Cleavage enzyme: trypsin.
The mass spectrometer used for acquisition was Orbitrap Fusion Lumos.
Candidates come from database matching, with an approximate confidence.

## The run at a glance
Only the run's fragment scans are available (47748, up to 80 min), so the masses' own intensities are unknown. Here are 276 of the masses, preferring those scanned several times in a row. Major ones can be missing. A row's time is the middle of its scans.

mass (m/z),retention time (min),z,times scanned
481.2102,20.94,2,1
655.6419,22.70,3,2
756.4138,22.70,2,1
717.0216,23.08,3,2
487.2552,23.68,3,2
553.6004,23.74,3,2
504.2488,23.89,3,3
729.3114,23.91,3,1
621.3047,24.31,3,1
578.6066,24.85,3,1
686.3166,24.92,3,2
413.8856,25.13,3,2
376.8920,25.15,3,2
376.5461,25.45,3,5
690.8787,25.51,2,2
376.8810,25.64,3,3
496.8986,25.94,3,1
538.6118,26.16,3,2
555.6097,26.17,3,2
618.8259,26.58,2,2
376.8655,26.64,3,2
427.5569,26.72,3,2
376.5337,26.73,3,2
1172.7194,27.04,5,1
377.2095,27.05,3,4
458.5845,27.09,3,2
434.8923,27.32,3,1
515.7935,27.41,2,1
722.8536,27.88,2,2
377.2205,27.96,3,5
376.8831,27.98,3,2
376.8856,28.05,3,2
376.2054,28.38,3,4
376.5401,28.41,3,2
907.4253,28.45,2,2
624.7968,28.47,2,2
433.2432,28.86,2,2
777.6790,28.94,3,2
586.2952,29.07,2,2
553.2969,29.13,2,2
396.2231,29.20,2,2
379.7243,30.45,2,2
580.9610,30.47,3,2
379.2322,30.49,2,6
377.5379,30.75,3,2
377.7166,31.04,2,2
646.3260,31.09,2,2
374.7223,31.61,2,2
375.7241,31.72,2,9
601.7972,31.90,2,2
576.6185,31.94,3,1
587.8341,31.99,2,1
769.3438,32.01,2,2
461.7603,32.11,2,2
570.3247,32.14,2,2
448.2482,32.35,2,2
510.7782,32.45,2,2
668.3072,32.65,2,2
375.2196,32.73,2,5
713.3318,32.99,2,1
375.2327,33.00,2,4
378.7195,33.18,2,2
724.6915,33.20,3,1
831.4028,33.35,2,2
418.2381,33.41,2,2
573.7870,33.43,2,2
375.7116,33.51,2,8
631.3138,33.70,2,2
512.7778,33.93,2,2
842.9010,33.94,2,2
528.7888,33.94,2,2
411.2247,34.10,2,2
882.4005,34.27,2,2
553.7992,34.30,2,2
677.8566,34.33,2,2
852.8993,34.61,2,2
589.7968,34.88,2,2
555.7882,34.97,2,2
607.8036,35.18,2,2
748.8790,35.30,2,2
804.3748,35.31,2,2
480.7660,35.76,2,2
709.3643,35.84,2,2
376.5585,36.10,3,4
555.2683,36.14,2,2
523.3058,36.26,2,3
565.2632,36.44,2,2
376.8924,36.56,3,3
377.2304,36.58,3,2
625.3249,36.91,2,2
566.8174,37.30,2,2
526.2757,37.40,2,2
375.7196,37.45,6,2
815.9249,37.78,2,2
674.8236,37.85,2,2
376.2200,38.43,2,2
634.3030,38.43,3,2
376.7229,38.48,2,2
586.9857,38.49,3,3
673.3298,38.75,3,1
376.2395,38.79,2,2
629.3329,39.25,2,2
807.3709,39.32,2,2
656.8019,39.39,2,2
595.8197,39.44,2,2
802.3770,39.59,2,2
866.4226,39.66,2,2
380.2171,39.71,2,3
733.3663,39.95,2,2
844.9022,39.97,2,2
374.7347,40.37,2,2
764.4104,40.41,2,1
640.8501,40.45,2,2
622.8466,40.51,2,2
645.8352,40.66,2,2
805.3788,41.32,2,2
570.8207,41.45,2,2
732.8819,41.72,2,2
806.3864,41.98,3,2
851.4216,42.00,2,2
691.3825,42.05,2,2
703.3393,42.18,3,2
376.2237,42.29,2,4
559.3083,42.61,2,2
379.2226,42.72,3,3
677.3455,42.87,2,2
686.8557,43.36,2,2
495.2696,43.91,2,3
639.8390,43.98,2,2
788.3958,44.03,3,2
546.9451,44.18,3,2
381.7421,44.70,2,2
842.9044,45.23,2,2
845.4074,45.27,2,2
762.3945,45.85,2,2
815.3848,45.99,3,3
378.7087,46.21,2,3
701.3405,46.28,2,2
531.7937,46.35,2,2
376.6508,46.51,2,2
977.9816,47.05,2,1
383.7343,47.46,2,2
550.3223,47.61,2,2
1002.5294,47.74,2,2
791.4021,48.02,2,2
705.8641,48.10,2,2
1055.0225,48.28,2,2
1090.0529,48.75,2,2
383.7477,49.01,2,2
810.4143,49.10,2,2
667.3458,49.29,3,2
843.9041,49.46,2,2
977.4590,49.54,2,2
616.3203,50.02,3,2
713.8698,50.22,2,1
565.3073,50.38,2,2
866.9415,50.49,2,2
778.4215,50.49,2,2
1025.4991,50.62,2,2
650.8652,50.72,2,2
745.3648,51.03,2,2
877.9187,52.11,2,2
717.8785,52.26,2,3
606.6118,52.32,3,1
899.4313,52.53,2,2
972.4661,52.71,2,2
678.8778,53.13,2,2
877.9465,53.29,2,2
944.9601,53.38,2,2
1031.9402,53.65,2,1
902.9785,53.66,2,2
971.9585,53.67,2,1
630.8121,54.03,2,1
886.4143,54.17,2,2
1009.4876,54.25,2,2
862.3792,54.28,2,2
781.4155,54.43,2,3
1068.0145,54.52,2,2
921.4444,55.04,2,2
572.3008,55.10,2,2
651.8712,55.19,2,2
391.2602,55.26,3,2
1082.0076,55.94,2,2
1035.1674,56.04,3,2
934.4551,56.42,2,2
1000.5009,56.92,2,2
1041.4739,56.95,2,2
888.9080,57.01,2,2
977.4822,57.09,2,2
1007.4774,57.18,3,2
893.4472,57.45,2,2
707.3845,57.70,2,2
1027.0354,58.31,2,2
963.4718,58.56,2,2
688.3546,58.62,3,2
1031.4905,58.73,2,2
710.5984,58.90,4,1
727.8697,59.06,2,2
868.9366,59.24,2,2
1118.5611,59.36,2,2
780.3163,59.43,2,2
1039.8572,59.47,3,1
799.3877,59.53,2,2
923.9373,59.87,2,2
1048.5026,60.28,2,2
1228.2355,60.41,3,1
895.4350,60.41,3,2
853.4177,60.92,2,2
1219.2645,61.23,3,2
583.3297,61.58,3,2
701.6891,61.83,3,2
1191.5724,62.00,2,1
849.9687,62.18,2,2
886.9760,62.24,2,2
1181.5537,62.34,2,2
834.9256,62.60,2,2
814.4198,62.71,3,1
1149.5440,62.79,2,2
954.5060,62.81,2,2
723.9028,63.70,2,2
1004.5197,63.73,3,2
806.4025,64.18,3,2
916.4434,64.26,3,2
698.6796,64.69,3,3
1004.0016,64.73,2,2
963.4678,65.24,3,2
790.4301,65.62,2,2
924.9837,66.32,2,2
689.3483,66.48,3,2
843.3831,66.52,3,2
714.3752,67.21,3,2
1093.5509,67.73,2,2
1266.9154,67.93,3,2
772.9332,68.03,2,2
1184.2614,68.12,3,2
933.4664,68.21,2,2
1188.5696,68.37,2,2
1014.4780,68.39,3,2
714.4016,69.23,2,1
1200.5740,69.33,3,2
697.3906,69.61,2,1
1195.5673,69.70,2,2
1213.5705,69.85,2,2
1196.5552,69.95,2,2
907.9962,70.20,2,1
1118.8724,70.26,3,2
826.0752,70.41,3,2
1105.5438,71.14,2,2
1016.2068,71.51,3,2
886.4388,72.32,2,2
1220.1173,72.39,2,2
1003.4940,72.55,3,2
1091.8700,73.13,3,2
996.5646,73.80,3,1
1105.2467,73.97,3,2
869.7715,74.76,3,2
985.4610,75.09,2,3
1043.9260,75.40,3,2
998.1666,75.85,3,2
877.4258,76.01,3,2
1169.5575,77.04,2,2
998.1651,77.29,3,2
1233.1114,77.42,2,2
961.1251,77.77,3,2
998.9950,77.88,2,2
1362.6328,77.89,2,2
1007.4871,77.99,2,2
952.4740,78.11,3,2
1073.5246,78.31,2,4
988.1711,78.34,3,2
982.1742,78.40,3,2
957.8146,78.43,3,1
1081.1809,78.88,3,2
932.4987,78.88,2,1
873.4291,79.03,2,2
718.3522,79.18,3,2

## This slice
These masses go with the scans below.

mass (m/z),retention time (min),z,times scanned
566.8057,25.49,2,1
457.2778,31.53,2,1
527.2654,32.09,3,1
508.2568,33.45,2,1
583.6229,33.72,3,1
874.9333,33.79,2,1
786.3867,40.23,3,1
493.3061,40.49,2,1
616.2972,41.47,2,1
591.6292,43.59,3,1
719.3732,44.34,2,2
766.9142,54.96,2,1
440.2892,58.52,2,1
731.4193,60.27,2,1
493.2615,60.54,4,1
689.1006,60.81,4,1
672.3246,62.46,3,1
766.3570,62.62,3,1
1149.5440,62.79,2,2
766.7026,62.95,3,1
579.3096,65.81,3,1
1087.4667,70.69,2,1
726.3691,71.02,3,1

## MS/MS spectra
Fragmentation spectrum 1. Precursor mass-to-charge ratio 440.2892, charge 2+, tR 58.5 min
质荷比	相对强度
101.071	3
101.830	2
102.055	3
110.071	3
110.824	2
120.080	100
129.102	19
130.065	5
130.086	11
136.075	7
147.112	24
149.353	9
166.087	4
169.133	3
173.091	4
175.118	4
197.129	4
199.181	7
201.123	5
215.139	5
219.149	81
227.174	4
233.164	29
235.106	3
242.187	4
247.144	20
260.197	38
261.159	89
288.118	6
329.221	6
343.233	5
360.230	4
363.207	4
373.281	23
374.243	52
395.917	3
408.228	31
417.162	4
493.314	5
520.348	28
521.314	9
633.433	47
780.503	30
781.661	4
Assignment: VFLFLLK
Probability: 0.95
Fragment assignments: y1 = 147.112; y2 = 260.197; y3 = 373.281; y4 = 520.348; y5 = 633.433; y6 = 780.503; b2 = 247.144; b3 = 360.230; y1-H2O = 129.102; y1-NH3 = 130.086; y2-H2O = 242.187; a2 = 219.149; int LL-CO = 199.181; int LL = 227.174; int FL-CO = 233.164; int FL = 261.159; int LFL = 374.243; int FLF = 408.228; int FLFL = 521.314; immonium F = 120.080

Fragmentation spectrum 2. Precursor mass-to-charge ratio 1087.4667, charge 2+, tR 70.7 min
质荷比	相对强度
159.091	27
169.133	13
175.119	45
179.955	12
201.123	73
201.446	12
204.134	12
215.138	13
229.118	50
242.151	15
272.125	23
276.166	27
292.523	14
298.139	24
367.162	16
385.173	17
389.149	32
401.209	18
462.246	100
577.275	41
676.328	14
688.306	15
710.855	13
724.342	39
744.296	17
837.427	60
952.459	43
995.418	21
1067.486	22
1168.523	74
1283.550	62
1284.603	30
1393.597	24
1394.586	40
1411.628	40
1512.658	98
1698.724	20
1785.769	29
Assignment: DLC[Carbamidomethyl]SWTQDTDDIFDWTR
Probability: 0.99
Fragment assignments: y1 = 175.119; y2 = 276.166; y3 = 462.246; y4 = 577.275; y5 = 724.342; y6 = 837.427; y7 = 952.459; y8 = 1067.486; y9 = 1168.523; y10 = 1283.550; y11 = 1411.628; y12 = 1512.658; y13 = 1698.724; y14 = 1785.769; b2 = 229.118; b3 = 389.149; y11-H2O = 1393.597; y11-NH3 = 1394.586; a2 = 201.123; immonium W = 159.091

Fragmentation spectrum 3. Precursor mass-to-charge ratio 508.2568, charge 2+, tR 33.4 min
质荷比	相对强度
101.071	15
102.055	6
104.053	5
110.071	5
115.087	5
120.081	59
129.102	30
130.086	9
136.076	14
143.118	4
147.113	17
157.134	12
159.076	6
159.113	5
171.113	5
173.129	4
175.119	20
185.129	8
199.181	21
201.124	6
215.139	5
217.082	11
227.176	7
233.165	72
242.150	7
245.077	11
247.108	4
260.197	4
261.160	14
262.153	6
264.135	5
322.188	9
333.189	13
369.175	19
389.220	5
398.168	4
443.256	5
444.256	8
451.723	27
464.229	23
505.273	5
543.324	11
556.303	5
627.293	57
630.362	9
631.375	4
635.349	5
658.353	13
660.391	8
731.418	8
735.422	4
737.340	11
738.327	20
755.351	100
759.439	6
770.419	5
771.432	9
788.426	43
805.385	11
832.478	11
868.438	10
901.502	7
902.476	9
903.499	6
Assignment: FIQYMASR
Probability: 0.99
Fragment assignments: y1 = 175.119; y2 = 262.153; y3 = 333.189; y4 = 464.229; y5 = 627.293; y6 = 755.351; y7 = 868.438; b2 = 261.160; b3 = 389.220; y6-NH3 = 738.327; y6-H2O²⁺ = 369.175; b6-NH3 = 737.340; a2 = 233.165; int AS = 159.076; int IQ = 242.150; immonium Q = 101.071; immonium M = 104.053; immonium F = 120.081; immonium Y = 136.076

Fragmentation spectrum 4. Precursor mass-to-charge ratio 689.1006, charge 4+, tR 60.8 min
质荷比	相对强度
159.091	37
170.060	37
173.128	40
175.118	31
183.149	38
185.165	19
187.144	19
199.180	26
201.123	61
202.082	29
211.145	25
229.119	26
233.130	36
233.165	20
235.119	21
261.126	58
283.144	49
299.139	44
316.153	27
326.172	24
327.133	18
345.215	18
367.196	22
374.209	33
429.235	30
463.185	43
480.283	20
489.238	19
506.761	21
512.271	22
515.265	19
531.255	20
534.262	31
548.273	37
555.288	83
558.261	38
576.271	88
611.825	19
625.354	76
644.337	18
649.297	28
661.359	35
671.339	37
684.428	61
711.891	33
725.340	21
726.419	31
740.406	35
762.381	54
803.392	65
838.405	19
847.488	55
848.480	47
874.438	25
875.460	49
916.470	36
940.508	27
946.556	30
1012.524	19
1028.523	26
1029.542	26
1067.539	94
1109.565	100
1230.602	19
Assignment: TNC[Carbamidomethyl]EEKPIC[Carbamidomethyl]VISVLPHILDSGASGR with an M+1 precursor
Probability: 0.85
Fragment assignments: y1 = 175.118; y6 = 534.262; y7 = 649.297; y8 = 762.381; y9 = 875.460; y10 = 1012.524; y10²⁺ = 506.761; y11 = 1109.565; y11²⁺ = 555.288; y12²⁺ = 611.825; y13²⁺ = 661.359; y9-H2O²⁺ = 429.235

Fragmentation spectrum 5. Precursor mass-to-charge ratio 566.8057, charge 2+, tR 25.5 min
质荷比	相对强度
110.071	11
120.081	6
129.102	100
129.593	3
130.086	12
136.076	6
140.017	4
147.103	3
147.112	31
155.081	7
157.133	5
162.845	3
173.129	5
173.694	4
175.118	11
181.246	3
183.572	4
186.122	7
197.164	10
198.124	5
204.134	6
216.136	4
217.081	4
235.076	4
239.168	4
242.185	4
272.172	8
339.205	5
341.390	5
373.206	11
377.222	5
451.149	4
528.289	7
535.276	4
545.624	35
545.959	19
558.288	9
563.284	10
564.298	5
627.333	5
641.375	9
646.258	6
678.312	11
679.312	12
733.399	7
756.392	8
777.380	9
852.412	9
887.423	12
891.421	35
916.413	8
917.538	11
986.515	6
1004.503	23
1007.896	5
Assignment: KINVDGEMVK
Probability: 0.99
Fragment assignments: y1 = 147.112; y3 = 377.222; y5 = 563.284; y6 = 678.312; y7 = 777.380; y8 = 891.421; y9 = 1004.503; b2 = 242.185; b7 = 756.392; b8 = 887.423; y1-H2O = 129.102; y1-NH3 = 130.086; b3-NH3 = 339.205; precursor-NH3²⁺ = 558.288

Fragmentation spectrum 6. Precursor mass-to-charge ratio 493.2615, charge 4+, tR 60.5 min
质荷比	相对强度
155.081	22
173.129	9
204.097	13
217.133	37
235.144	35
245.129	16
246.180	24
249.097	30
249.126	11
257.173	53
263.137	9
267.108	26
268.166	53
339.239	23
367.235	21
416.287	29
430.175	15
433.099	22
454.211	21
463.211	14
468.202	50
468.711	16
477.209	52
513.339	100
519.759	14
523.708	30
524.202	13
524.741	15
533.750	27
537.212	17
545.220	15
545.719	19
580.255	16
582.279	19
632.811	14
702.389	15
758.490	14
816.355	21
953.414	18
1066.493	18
Assignment: EHYADLSHLPFFPGLVK
Probability: 0.99
Fragment assignments: y2 = 246.180; y4 = 416.287; y5 = 513.339; y5²⁺ = 257.173; b2 = 267.108; b3 = 430.175; b7 = 816.355; b8 = 953.414; b8²⁺ = 477.209; b9 = 1066.493; b9²⁺ = 533.750; b10²⁺ = 582.279; b2-H2O = 249.097; b8-H2O²⁺ = 468.202; b9-H2O²⁺ = 524.741; int PG = 155.081; int PF-CO = 217.133; int PF = 245.129; int PGL = 268.166; int PGLV = 367.235

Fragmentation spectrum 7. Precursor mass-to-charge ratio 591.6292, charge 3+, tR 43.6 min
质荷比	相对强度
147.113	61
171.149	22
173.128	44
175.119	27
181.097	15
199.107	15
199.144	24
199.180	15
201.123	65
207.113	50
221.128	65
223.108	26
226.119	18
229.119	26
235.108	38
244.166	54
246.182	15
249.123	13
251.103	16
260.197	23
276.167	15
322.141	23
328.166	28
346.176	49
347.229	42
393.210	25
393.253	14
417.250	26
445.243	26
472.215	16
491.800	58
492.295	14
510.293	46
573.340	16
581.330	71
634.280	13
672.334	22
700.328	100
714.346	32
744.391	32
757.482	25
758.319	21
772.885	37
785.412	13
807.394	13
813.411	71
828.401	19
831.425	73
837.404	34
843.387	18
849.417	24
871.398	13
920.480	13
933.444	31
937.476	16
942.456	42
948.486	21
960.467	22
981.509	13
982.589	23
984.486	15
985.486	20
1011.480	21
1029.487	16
Assignment: VEARN[Deamidated]ELESYAYSLK
Probability: 0.95
Fragment assignments: y1 = 147.113; y2 = 260.197; y3 = 347.229; y4 = 510.293; y5 = 581.330; y6 = 744.391; y7 = 831.425; y8 = 960.467; y13²⁺ = 772.885; y14²⁺ = 837.404; b2 = 229.119; b6 = 700.328; b7 = 813.411; b8 = 942.456; b9 = 1029.487; y14-H2O²⁺ = 828.401; b9-H2O = 1011.480; a2 = 201.123; a6 = 672.334; a7 = 785.412; int YA-CO = 207.113; int SY-CO = 223.108; int YA = 235.108; int SY = 251.103; int SYA = 322.141; int EARN[Deamidated] = 472.215

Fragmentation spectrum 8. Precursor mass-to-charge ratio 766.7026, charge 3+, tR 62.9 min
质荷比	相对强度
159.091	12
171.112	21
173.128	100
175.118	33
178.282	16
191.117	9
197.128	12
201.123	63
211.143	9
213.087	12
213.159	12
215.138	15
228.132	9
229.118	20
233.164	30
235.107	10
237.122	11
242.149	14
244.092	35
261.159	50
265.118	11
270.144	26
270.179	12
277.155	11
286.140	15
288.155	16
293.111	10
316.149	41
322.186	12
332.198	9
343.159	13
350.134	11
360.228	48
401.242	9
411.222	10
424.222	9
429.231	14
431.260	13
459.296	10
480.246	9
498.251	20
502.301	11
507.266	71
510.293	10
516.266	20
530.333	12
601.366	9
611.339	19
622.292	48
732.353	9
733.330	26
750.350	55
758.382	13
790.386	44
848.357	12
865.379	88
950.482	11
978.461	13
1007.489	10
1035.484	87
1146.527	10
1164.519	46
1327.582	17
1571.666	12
Assignment: SLSLDIVDQYEGLN[Deamidated]QN[Deamidated]GQFR
Probability: 0.99
Fragment assignments: y1 = 175.118; y2 = 322.186; y4 = 507.266; y5 = 622.292; y6 = 750.350; y7 = 865.379; y8 = 978.461; y9 = 1035.484; y10 = 1164.519; y11 = 1327.582; b2 = 201.123; b3 = 288.155; b4 = 401.242; b5 = 516.266; y6-NH3 = 733.330; y7-NH3 = 848.357; b3-H2O = 270.144; b5-H2O = 498.251; b6-H2O = 611.339; a2 = 173.128; int GL = 171.112; int IV = 213.159; int LD = 229.118; int DQ = 244.092; int YE-CO = 265.118; int GLN[Deamidated] = 286.140; int YE = 293.111; int SLD = 316.149; int VDQ = 343.159; int YEG = 350.134; int LSLD = 429.231

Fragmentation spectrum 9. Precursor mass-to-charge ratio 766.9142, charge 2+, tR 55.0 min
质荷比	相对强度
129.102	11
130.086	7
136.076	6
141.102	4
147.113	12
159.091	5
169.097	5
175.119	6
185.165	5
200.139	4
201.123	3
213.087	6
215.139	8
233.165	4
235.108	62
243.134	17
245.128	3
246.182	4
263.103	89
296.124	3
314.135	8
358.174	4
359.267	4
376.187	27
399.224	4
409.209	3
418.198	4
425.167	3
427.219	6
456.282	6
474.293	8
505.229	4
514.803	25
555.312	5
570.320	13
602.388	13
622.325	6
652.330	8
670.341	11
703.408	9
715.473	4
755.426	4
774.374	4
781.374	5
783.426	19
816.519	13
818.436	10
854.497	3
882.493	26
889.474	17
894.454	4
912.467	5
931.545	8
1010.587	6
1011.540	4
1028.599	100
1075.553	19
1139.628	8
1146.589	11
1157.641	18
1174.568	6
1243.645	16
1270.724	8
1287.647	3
Assignment: DFLEPDTIKDLVK
Probability: 0.99
Fragment assignments: y1 = 147.113; y2 = 246.182; y3 = 359.267; y4 = 474.293; y5 = 602.388; y6 = 715.473; y7 = 816.519; y8 = 931.545; y9 = 1028.599; y9²⁺ = 514.803; y10 = 1157.641; y11 = 1270.724; b2 = 263.103; b3 = 376.187; b4 = 505.229; b10 = 1174.568; b11 = 1287.647; y1-H2O = 129.102; y1-NH3 = 130.086; y4-H2O = 456.282; y9-H2O = 1010.587; y10-H2O = 1139.628; y10-H2O²⁺ = 570.320; b3-H2O = 358.174; a2 = 235.108; int PD = 213.087; int TI = 215.139; int LE = 243.134; int PDT-H2O = 296.124; int PDT = 314.135; int PDTI = 427.219; int PDTIK = 555.312; int PDTIKD = 670.341

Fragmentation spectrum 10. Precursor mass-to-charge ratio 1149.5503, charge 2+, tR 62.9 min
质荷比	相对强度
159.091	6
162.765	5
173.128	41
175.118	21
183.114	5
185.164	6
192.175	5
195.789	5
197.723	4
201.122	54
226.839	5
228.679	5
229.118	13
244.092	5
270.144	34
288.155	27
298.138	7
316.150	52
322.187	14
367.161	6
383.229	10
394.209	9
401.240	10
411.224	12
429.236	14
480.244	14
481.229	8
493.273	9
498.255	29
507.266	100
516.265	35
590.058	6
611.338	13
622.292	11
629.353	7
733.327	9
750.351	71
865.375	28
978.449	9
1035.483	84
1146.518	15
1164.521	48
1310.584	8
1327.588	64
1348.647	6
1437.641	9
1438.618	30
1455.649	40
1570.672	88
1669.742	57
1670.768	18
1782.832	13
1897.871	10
The same neutral mass as scan 8, at another charge and at about the same time. Shared peaks include that scan's y2, y4, y5, y6, y7, y9, y10 and y11.
Assignment: SLSLDIVDQYEGLN[Deamidated]QN[Deamidated]GQFR
Probability: 0.99
Fragment assignments: y1 = 175.118; y2 = 322.187; y4 = 507.266; y5 = 622.292; y6 = 750.351; y7 = 865.375; y9 = 1035.483; y10 = 1164.521; y11 = 1327.588; y12 = 1455.649; y13 = 1570.672; y14 = 1669.742; y15 = 1782.832; b2 = 201.122; b3 = 288.155; b4 = 401.240; b5 = 516.265; b6 = 629.353; y6-NH3 = 733.327; y10-H2O = 1146.518; y12-H2O = 1437.641; y12-NH3 = 1438.618; b2-H2O = 183.114; b3-H2O = 270.144; b4-H2O = 383.229; b5-H2O = 498.255; b6-H2O = 611.338; a2 = 173.128; int LD = 229.118; int DQ = 244.092; int SLD-H2O = 298.138; int SLD = 316.150; int LSLD = 429.236

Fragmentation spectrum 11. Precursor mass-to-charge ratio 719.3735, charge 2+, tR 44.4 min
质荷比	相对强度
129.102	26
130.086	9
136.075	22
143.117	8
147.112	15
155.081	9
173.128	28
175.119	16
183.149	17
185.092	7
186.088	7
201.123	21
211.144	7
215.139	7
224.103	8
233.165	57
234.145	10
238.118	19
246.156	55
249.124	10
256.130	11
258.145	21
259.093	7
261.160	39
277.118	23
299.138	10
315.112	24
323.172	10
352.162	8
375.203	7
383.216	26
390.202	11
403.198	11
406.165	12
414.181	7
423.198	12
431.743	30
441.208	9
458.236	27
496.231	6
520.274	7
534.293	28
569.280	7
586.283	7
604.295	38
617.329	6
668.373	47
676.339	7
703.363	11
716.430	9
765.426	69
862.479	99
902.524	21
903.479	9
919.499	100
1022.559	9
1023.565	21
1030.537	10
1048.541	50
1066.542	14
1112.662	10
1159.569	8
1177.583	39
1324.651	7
Assignment: IFEEGPPPLPDAR
Probability: 0.99
Fragment assignments: y1 = 175.119; y2 = 246.156; y4 = 458.236; y6 = 668.373; y7 = 765.426; y7²⁺ = 383.216; y8 = 862.479; y8²⁺ = 431.743; y9 = 919.499; y10 = 1048.541; y11 = 1177.583; y12 = 1324.651; b2 = 261.160; b3 = 390.202; y4-NH3 = 441.208; y10-H2O = 1030.537; y11-H2O = 1159.569; a2 = 233.165; int GP = 155.081; int PL-CO = 183.149; int PL = 211.144; int FE-CO = 249.124; int EE = 259.093; int FE = 277.118; int PPLPD = 520.274; int PPPLPD = 617.329

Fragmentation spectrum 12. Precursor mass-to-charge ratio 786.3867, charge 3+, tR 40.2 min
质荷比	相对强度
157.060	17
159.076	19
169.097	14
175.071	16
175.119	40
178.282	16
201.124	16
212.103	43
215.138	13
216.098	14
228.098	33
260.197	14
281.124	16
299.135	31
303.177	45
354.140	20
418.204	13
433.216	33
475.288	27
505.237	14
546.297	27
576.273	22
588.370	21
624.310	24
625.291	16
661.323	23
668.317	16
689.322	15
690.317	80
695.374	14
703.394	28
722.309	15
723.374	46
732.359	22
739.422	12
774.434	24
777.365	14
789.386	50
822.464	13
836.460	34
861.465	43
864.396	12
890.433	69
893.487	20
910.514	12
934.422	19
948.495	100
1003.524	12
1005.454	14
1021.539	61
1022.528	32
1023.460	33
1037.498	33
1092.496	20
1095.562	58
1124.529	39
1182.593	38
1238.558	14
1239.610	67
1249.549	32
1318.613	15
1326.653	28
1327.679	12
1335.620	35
Assignment: GTGLHSAVLGQPNSFTVNASN[Deamidated]AGR with an M+1 precursor
Probability: 0.55
Runners-up: GTGLHSAVLGQ[Deamidated]PNSFTVNASN[Deamidated]AGR, 0.20; GTGLHSAVLGQPN[Deamidated]SFTVNASN[Deamidated]AGR, 0.10
Fragment assignments, taking the likeliest candidate: y1 = 175.119; y3 = 303.177; y4 = 418.204; y5 = 505.237; y6 = 576.273; y7 = 690.317; y8 = 789.386; y9 = 890.433; y10 = 1037.498; y11 = 1124.529; y12 = 1238.558; y13 = 1335.620; y13²⁺ = 668.317; b2 = 159.076; b3 = 216.098; b7 = 624.310; b8 = 723.374; b9 = 836.460; b10 = 893.487; b11 = 1021.539; y13-NH3 = 1318.613; b11-H2O = 1003.524; int TV = 201.124; int PN = 212.103; int PNS-H2O = 281.124; int PNS = 299.135

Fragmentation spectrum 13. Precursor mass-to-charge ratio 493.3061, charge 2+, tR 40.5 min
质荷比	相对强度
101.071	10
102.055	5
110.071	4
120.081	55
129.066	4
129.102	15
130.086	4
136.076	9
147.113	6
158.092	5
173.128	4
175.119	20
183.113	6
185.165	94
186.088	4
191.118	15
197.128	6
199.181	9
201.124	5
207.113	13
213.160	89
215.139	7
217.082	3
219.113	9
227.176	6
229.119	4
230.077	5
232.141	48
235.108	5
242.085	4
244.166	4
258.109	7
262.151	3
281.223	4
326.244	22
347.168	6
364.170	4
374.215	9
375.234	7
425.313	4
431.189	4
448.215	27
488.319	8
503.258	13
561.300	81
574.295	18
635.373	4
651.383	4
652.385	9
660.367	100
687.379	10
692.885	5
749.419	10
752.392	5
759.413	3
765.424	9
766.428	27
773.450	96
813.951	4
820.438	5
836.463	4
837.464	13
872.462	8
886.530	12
Assignment: VLIVITDGR
Probability: 0.85
Runners-up: IVLVITDGR, 0.05
More than one sequence is compatible with the scan.
Fragment assignments, taking the likeliest candidate: y1 = 175.119; y2 = 232.141; y3 = 347.168; y4 = 448.215; y5 = 561.300; y6 = 660.367; y7 = 773.450; y8 = 886.530; b2 = 213.160; b3 = 326.244; b4 = 425.313; y1-NH3 = 158.092; y4-NH3 = 431.189; a2 = 185.165; int IT-H2O = 197.128; int LI-CO = 199.181; int IT = 215.139; int TD = 217.082; int LI = 227.176

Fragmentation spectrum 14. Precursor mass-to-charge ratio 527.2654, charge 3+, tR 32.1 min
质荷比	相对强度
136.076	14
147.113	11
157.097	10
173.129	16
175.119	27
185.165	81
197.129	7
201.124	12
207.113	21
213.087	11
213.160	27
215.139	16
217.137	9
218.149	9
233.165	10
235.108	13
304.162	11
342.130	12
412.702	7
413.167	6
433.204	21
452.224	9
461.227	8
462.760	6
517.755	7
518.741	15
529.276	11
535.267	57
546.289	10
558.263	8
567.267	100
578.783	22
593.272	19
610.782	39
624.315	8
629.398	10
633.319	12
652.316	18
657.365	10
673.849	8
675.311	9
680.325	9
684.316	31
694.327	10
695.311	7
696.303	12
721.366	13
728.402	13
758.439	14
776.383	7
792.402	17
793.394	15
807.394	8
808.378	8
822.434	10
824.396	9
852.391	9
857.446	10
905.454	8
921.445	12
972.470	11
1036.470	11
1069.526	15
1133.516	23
Assignment: IVFSPDEAKEMASR
Probability: 0.99
Fragment assignments: y1 = 175.119; y5 = 593.272; y6 = 721.366; y7 = 792.402; y8 = 921.445; y8²⁺ = 461.227; y9 = 1036.470; y9²⁺ = 518.741; y10 = 1133.516; y10²⁺ = 567.267; y11²⁺ = 610.782; y12²⁺ = 684.316; b2 = 213.160; y8-H2O²⁺ = 452.224; y10-H2O²⁺ = 558.263; y12-H2O²⁺ = 675.311; b13-H2O²⁺ = 694.327; a2 = 185.165; int FS-CO = 207.113; int PD = 213.087; int FS = 235.108; int PDE = 342.130; int PDEA = 413.167

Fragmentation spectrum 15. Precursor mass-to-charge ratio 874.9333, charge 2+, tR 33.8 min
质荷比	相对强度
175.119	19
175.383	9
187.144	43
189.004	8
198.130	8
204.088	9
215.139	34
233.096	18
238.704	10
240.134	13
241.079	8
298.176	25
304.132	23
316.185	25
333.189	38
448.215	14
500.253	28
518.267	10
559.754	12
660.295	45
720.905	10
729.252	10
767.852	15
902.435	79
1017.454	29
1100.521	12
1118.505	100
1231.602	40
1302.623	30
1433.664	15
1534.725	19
Assignment: TLTMAITDGGKPDN[Deamidated]TGR
Probability: 0.99
Fragment assignments: y1 = 175.119; y3 = 333.189; y4 = 448.215; y6 = 660.295; y9 = 902.435; y10 = 1017.454; y11 = 1118.505; y11²⁺ = 559.754; y12 = 1231.602; y13 = 1302.623; y14 = 1433.664; y15 = 1534.725; y15²⁺ = 767.852; b2 = 215.139; b3 = 316.185; b5 = 518.267; b3-H2O = 298.176; b5-H2O = 500.253; a2 = 187.144; int TM = 233.096; int TMA = 304.132

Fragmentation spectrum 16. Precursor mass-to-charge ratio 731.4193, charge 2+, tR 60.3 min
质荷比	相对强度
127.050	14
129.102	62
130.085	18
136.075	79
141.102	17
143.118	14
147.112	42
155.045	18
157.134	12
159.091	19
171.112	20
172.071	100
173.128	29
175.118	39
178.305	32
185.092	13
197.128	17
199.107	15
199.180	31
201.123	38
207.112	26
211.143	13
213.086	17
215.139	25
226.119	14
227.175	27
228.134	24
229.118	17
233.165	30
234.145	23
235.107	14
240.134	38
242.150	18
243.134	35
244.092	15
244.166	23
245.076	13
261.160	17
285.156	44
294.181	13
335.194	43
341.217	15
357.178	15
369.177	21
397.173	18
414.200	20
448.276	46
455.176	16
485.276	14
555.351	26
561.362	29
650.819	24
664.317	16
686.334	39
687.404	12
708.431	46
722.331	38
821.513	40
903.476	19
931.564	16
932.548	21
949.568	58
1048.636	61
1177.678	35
Assignment: GNLEVQLFILTSK
Probability: 0.99
Fragment assignments: y1 = 147.112; y2 = 234.145; y3 = 335.194; y4 = 448.276; y5 = 561.362; y6 = 708.431; y7 = 821.513; y8 = 949.568; y9 = 1048.636; y10 = 1177.678; b2 = 172.071; b3 = 285.156; b4 = 414.200; y1-H2O = 129.102; y1-NH3 = 130.085; y8-H2O = 931.564; y8-NH3 = 932.548; b2-NH3 = 155.045; b4-NH3 = 397.173; int VQL = 341.217; int NLE = 357.178

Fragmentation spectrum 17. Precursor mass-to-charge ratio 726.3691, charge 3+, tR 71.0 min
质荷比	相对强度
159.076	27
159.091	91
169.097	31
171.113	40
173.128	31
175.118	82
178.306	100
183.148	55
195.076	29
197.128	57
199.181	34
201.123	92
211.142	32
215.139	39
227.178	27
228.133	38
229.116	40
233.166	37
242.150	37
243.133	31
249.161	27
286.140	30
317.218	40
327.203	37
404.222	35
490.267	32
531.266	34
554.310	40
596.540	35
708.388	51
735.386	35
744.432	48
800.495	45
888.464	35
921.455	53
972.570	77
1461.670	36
Assignment: none found

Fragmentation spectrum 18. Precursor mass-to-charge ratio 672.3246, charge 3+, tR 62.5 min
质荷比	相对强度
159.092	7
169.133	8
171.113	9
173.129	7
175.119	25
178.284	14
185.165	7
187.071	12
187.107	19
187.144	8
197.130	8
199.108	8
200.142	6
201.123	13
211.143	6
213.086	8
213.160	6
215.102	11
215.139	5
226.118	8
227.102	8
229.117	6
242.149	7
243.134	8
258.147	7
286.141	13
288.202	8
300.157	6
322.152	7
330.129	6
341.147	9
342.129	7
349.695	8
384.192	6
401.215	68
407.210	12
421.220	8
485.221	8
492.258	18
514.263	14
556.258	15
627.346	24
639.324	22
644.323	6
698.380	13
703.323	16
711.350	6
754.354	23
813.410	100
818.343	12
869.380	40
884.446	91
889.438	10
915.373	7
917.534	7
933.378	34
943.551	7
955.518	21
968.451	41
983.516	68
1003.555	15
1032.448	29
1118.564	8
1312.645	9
Assignment: RLEDLGDAIVN[Deamidated]DFAYM[Oxidation]R
Probability: 0.99
Fragment assignments: y1 = 175.119; y2 = 322.152; y3 = 485.221; y4 = 556.258; y5 = 703.323; y6 = 818.343; y7 = 933.378; y8 = 1032.448; b4 = 514.263; b5 = 627.346; b9 = 983.516; b9²⁺ = 492.258; b12 = 1312.645; y3-CH4SO = 421.220; y5-CH4SO = 639.324; y6-CH4SO = 754.354; y7-CH4SO = 869.380; y7-H2O = 915.373; y8-CH4SO = 968.451; a9 = 955.518; int DLG = 286.141; int DAI = 300.157; int VN[Deamidated]D = 330.129

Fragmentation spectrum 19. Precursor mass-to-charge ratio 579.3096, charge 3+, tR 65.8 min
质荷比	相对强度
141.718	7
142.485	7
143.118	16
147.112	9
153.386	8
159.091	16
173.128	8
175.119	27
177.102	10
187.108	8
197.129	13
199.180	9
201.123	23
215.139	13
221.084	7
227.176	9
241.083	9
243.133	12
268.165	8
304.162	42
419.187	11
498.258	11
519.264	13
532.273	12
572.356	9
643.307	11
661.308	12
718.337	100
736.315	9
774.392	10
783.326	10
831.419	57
Assignment: IEATITYIIGELDER
Probability: 0.99
Fragment assignments: y1 = 175.119; y2 = 304.162; y3 = 419.187; y4 = 532.273; y5 = 661.308; y6 = 718.337; y7 = 831.419; b2 = 243.133; y5-H2O = 643.307; b7-H2O = 774.392; a2 = 215.139; int II-CO = 199.180; int II = 227.176

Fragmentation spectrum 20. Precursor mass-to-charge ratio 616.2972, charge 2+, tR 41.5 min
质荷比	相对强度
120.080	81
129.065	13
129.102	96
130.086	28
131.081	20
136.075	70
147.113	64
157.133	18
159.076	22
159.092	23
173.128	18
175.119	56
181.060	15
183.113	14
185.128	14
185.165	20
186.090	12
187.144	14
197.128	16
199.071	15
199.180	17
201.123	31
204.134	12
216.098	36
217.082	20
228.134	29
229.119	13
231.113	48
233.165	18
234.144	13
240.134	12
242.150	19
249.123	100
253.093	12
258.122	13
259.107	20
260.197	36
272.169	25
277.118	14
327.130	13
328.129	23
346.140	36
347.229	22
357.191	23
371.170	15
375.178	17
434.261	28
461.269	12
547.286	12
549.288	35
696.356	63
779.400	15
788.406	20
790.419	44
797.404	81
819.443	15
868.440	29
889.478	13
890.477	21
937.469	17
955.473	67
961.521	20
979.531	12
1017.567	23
Assignment: EFSATFDSSLK
Probability: 0.99
Fragment assignments: y1 = 147.113; y2 = 260.197; y3 = 347.229; y4 = 434.261; y5 = 549.288; y6 = 696.356; y7 = 797.404; y8 = 868.440; y9 = 955.473; b2 = 277.118; y1-H2O = 129.102; y1-NH3 = 130.086; y7-H2O = 779.400; y9-H2O = 937.469; b2-H2O = 259.107; b3-H2O = 346.140; a2 = 249.123; int SA-CO = 131.081; int SA = 159.076; int SL-CO = 173.128; int SL-H2O = 183.113; int SL = 201.123; immonium F = 120.080

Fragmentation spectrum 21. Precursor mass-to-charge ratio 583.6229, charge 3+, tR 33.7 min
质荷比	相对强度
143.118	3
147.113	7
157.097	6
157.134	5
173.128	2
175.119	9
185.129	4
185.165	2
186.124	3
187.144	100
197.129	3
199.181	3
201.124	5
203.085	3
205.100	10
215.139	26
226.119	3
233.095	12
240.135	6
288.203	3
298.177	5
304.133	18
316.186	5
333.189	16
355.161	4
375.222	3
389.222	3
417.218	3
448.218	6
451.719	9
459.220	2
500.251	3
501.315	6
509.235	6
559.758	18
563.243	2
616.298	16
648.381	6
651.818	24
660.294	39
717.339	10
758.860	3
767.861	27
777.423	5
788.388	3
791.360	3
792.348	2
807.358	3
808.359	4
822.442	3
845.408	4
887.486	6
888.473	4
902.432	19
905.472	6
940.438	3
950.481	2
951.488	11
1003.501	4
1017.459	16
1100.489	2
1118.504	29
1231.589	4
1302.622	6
Same neutral mass as scan 15, in a different charge state and at about the same time. Recurring here: scan 15's y6, y9, y10, y11, y11²⁺, y12, y13 and y15²⁺.
Assignment: TLTMAITDGGKPDN[Deamidated]TGR
Probability: 0.99
Fragment assignments: y1 = 175.119; y3 = 333.189; y4 = 448.218; y5 = 563.243; y6 = 660.294; y7 = 788.388; y8 = 845.408; y9 = 902.432; y9²⁺ = 451.719; y10 = 1017.459; y10²⁺ = 509.235; y11 = 1118.504; y11²⁺ = 559.758; y12 = 1231.589; y12²⁺ = 616.298; y13 = 1302.622; y13²⁺ = 651.818; y14²⁺ = 717.339; y15²⁺ = 767.861; b2 = 215.139; b3 = 316.186; y11-H2O = 1100.489; y15-H2O²⁺ = 758.860; b2-H2O = 197.129; b3-H2O = 298.177; b5-H2O = 500.251; a2 = 187.144; int AI-CO = 157.134; int AI = 185.129; int GK = 186.124; int MA = 203.085; int TM-CO = 205.100; int TM = 233.095; int TMA = 304.133; int LTMA = 417.218

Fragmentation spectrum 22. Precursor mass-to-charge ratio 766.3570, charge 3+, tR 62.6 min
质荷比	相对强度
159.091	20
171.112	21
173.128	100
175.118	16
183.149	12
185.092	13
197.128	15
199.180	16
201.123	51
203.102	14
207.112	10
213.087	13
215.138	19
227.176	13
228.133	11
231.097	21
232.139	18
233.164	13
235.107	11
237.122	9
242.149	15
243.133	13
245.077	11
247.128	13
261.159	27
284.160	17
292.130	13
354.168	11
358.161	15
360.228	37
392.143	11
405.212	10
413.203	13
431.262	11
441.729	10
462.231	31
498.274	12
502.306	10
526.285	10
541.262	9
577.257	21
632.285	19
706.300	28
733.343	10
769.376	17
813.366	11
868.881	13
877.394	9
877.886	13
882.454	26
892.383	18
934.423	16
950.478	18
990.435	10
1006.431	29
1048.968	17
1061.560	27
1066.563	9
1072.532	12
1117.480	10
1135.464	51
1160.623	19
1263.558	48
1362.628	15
Assignment: SLTELEDFVKENWEDTEGR
Probability: 0.99
Fragment assignments: y1 = 175.118; y2 = 232.139; y4 = 462.231; y5 = 577.257; y6 = 706.300; y7 = 892.383; y8 = 1006.431; y9 = 1135.464; y10 = 1263.558; y10²⁺ = 632.285; y11 = 1362.628; y14²⁺ = 877.394; y17²⁺ = 1048.968; b2 = 201.123; y14-NH3²⁺ = 868.881; b3-H2O = 284.160; b4-H2O = 413.203; b5-H2O = 526.285; a2 = 173.128; int LT-H2O = 197.128; int TE-CO = 203.102; int TE-H2O = 213.087; int LT = 215.138; int TE = 231.097; int EL = 243.133; int ED = 245.077; int LED = 358.161; int EDF = 392.143; immonium W = 159.091

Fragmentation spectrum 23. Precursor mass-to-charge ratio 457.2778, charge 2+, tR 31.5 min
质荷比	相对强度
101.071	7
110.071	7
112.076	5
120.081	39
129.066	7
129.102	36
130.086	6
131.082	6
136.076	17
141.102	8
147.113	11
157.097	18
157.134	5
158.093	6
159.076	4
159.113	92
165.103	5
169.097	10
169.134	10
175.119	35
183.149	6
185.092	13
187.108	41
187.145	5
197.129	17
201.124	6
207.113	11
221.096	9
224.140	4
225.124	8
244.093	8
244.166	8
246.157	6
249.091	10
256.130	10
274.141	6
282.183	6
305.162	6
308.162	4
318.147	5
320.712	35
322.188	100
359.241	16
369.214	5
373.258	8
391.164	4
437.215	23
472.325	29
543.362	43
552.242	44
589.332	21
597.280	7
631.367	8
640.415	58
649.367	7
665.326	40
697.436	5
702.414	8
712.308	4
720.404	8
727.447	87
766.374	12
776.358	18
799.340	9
Assignment: SVSPALIAR
Probability: 0.99
Fragment assignments: y1 = 175.119; y2 = 246.157; y3 = 359.241; y4 = 472.325; y5 = 543.362; y6 = 640.415; y6²⁺ = 320.712; y7 = 727.447; b2 = 187.108; b3 = 274.141; y1-NH3 = 158.093; b2-H2O = 169.097; b3-H2O = 256.130; a2 = 159.113; int SP-CO = 157.097; int SP = 185.092; int PAL = 282.183; int SPAL = 369.214

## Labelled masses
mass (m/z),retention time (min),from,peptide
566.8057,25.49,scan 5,KINVDGEMVK
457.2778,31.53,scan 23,SVSPALIAR
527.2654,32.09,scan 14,IVFSPDEAKEMASR
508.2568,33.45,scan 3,FIQYMASR
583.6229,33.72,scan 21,TLTMAITDGGKPDN[Deamidated]TGR
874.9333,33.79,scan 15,TLTMAITDGGKPDN[Deamidated]TGR
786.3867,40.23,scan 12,GTGLHSAVLGQPNSFTVNASN[Deamidated]AGR with an M+1 precursor (modification uncertain)
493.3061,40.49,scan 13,VLIVITDGR
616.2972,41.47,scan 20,EFSATFDSSLK
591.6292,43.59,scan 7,VEARN[Deamidated]ELESYAYSLK
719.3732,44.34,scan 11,IFEEGPPPLPDAR
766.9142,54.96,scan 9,DFLEPDTIKDLVK
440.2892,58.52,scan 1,VFLFLLK
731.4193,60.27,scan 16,GNLEVQLFILTSK
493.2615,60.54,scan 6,EHYADLSHLPFFPGLVK
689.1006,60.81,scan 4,TNC[Carbamidomethyl]EEKPIC[Carbamidomethyl]VISVLPHILDSGASGR with an M+1 precursor
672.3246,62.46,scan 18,RLEDLGDAIVN[Deamidated]DFAYM[Oxidation]R
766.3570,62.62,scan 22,SLTELEDFVKENWEDTEGR
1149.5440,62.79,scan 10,SLSLDIVDQYEGLN[Deamidated]QN[Deamidated]GQFR
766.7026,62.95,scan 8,SLSLDIVDQYEGLN[Deamidated]QN[Deamidated]GQFR
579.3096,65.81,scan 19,IEATITYIIGELDER
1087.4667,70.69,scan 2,DLC[Carbamidomethyl]SWTQDTDDIFDWTR
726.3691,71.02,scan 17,not assigned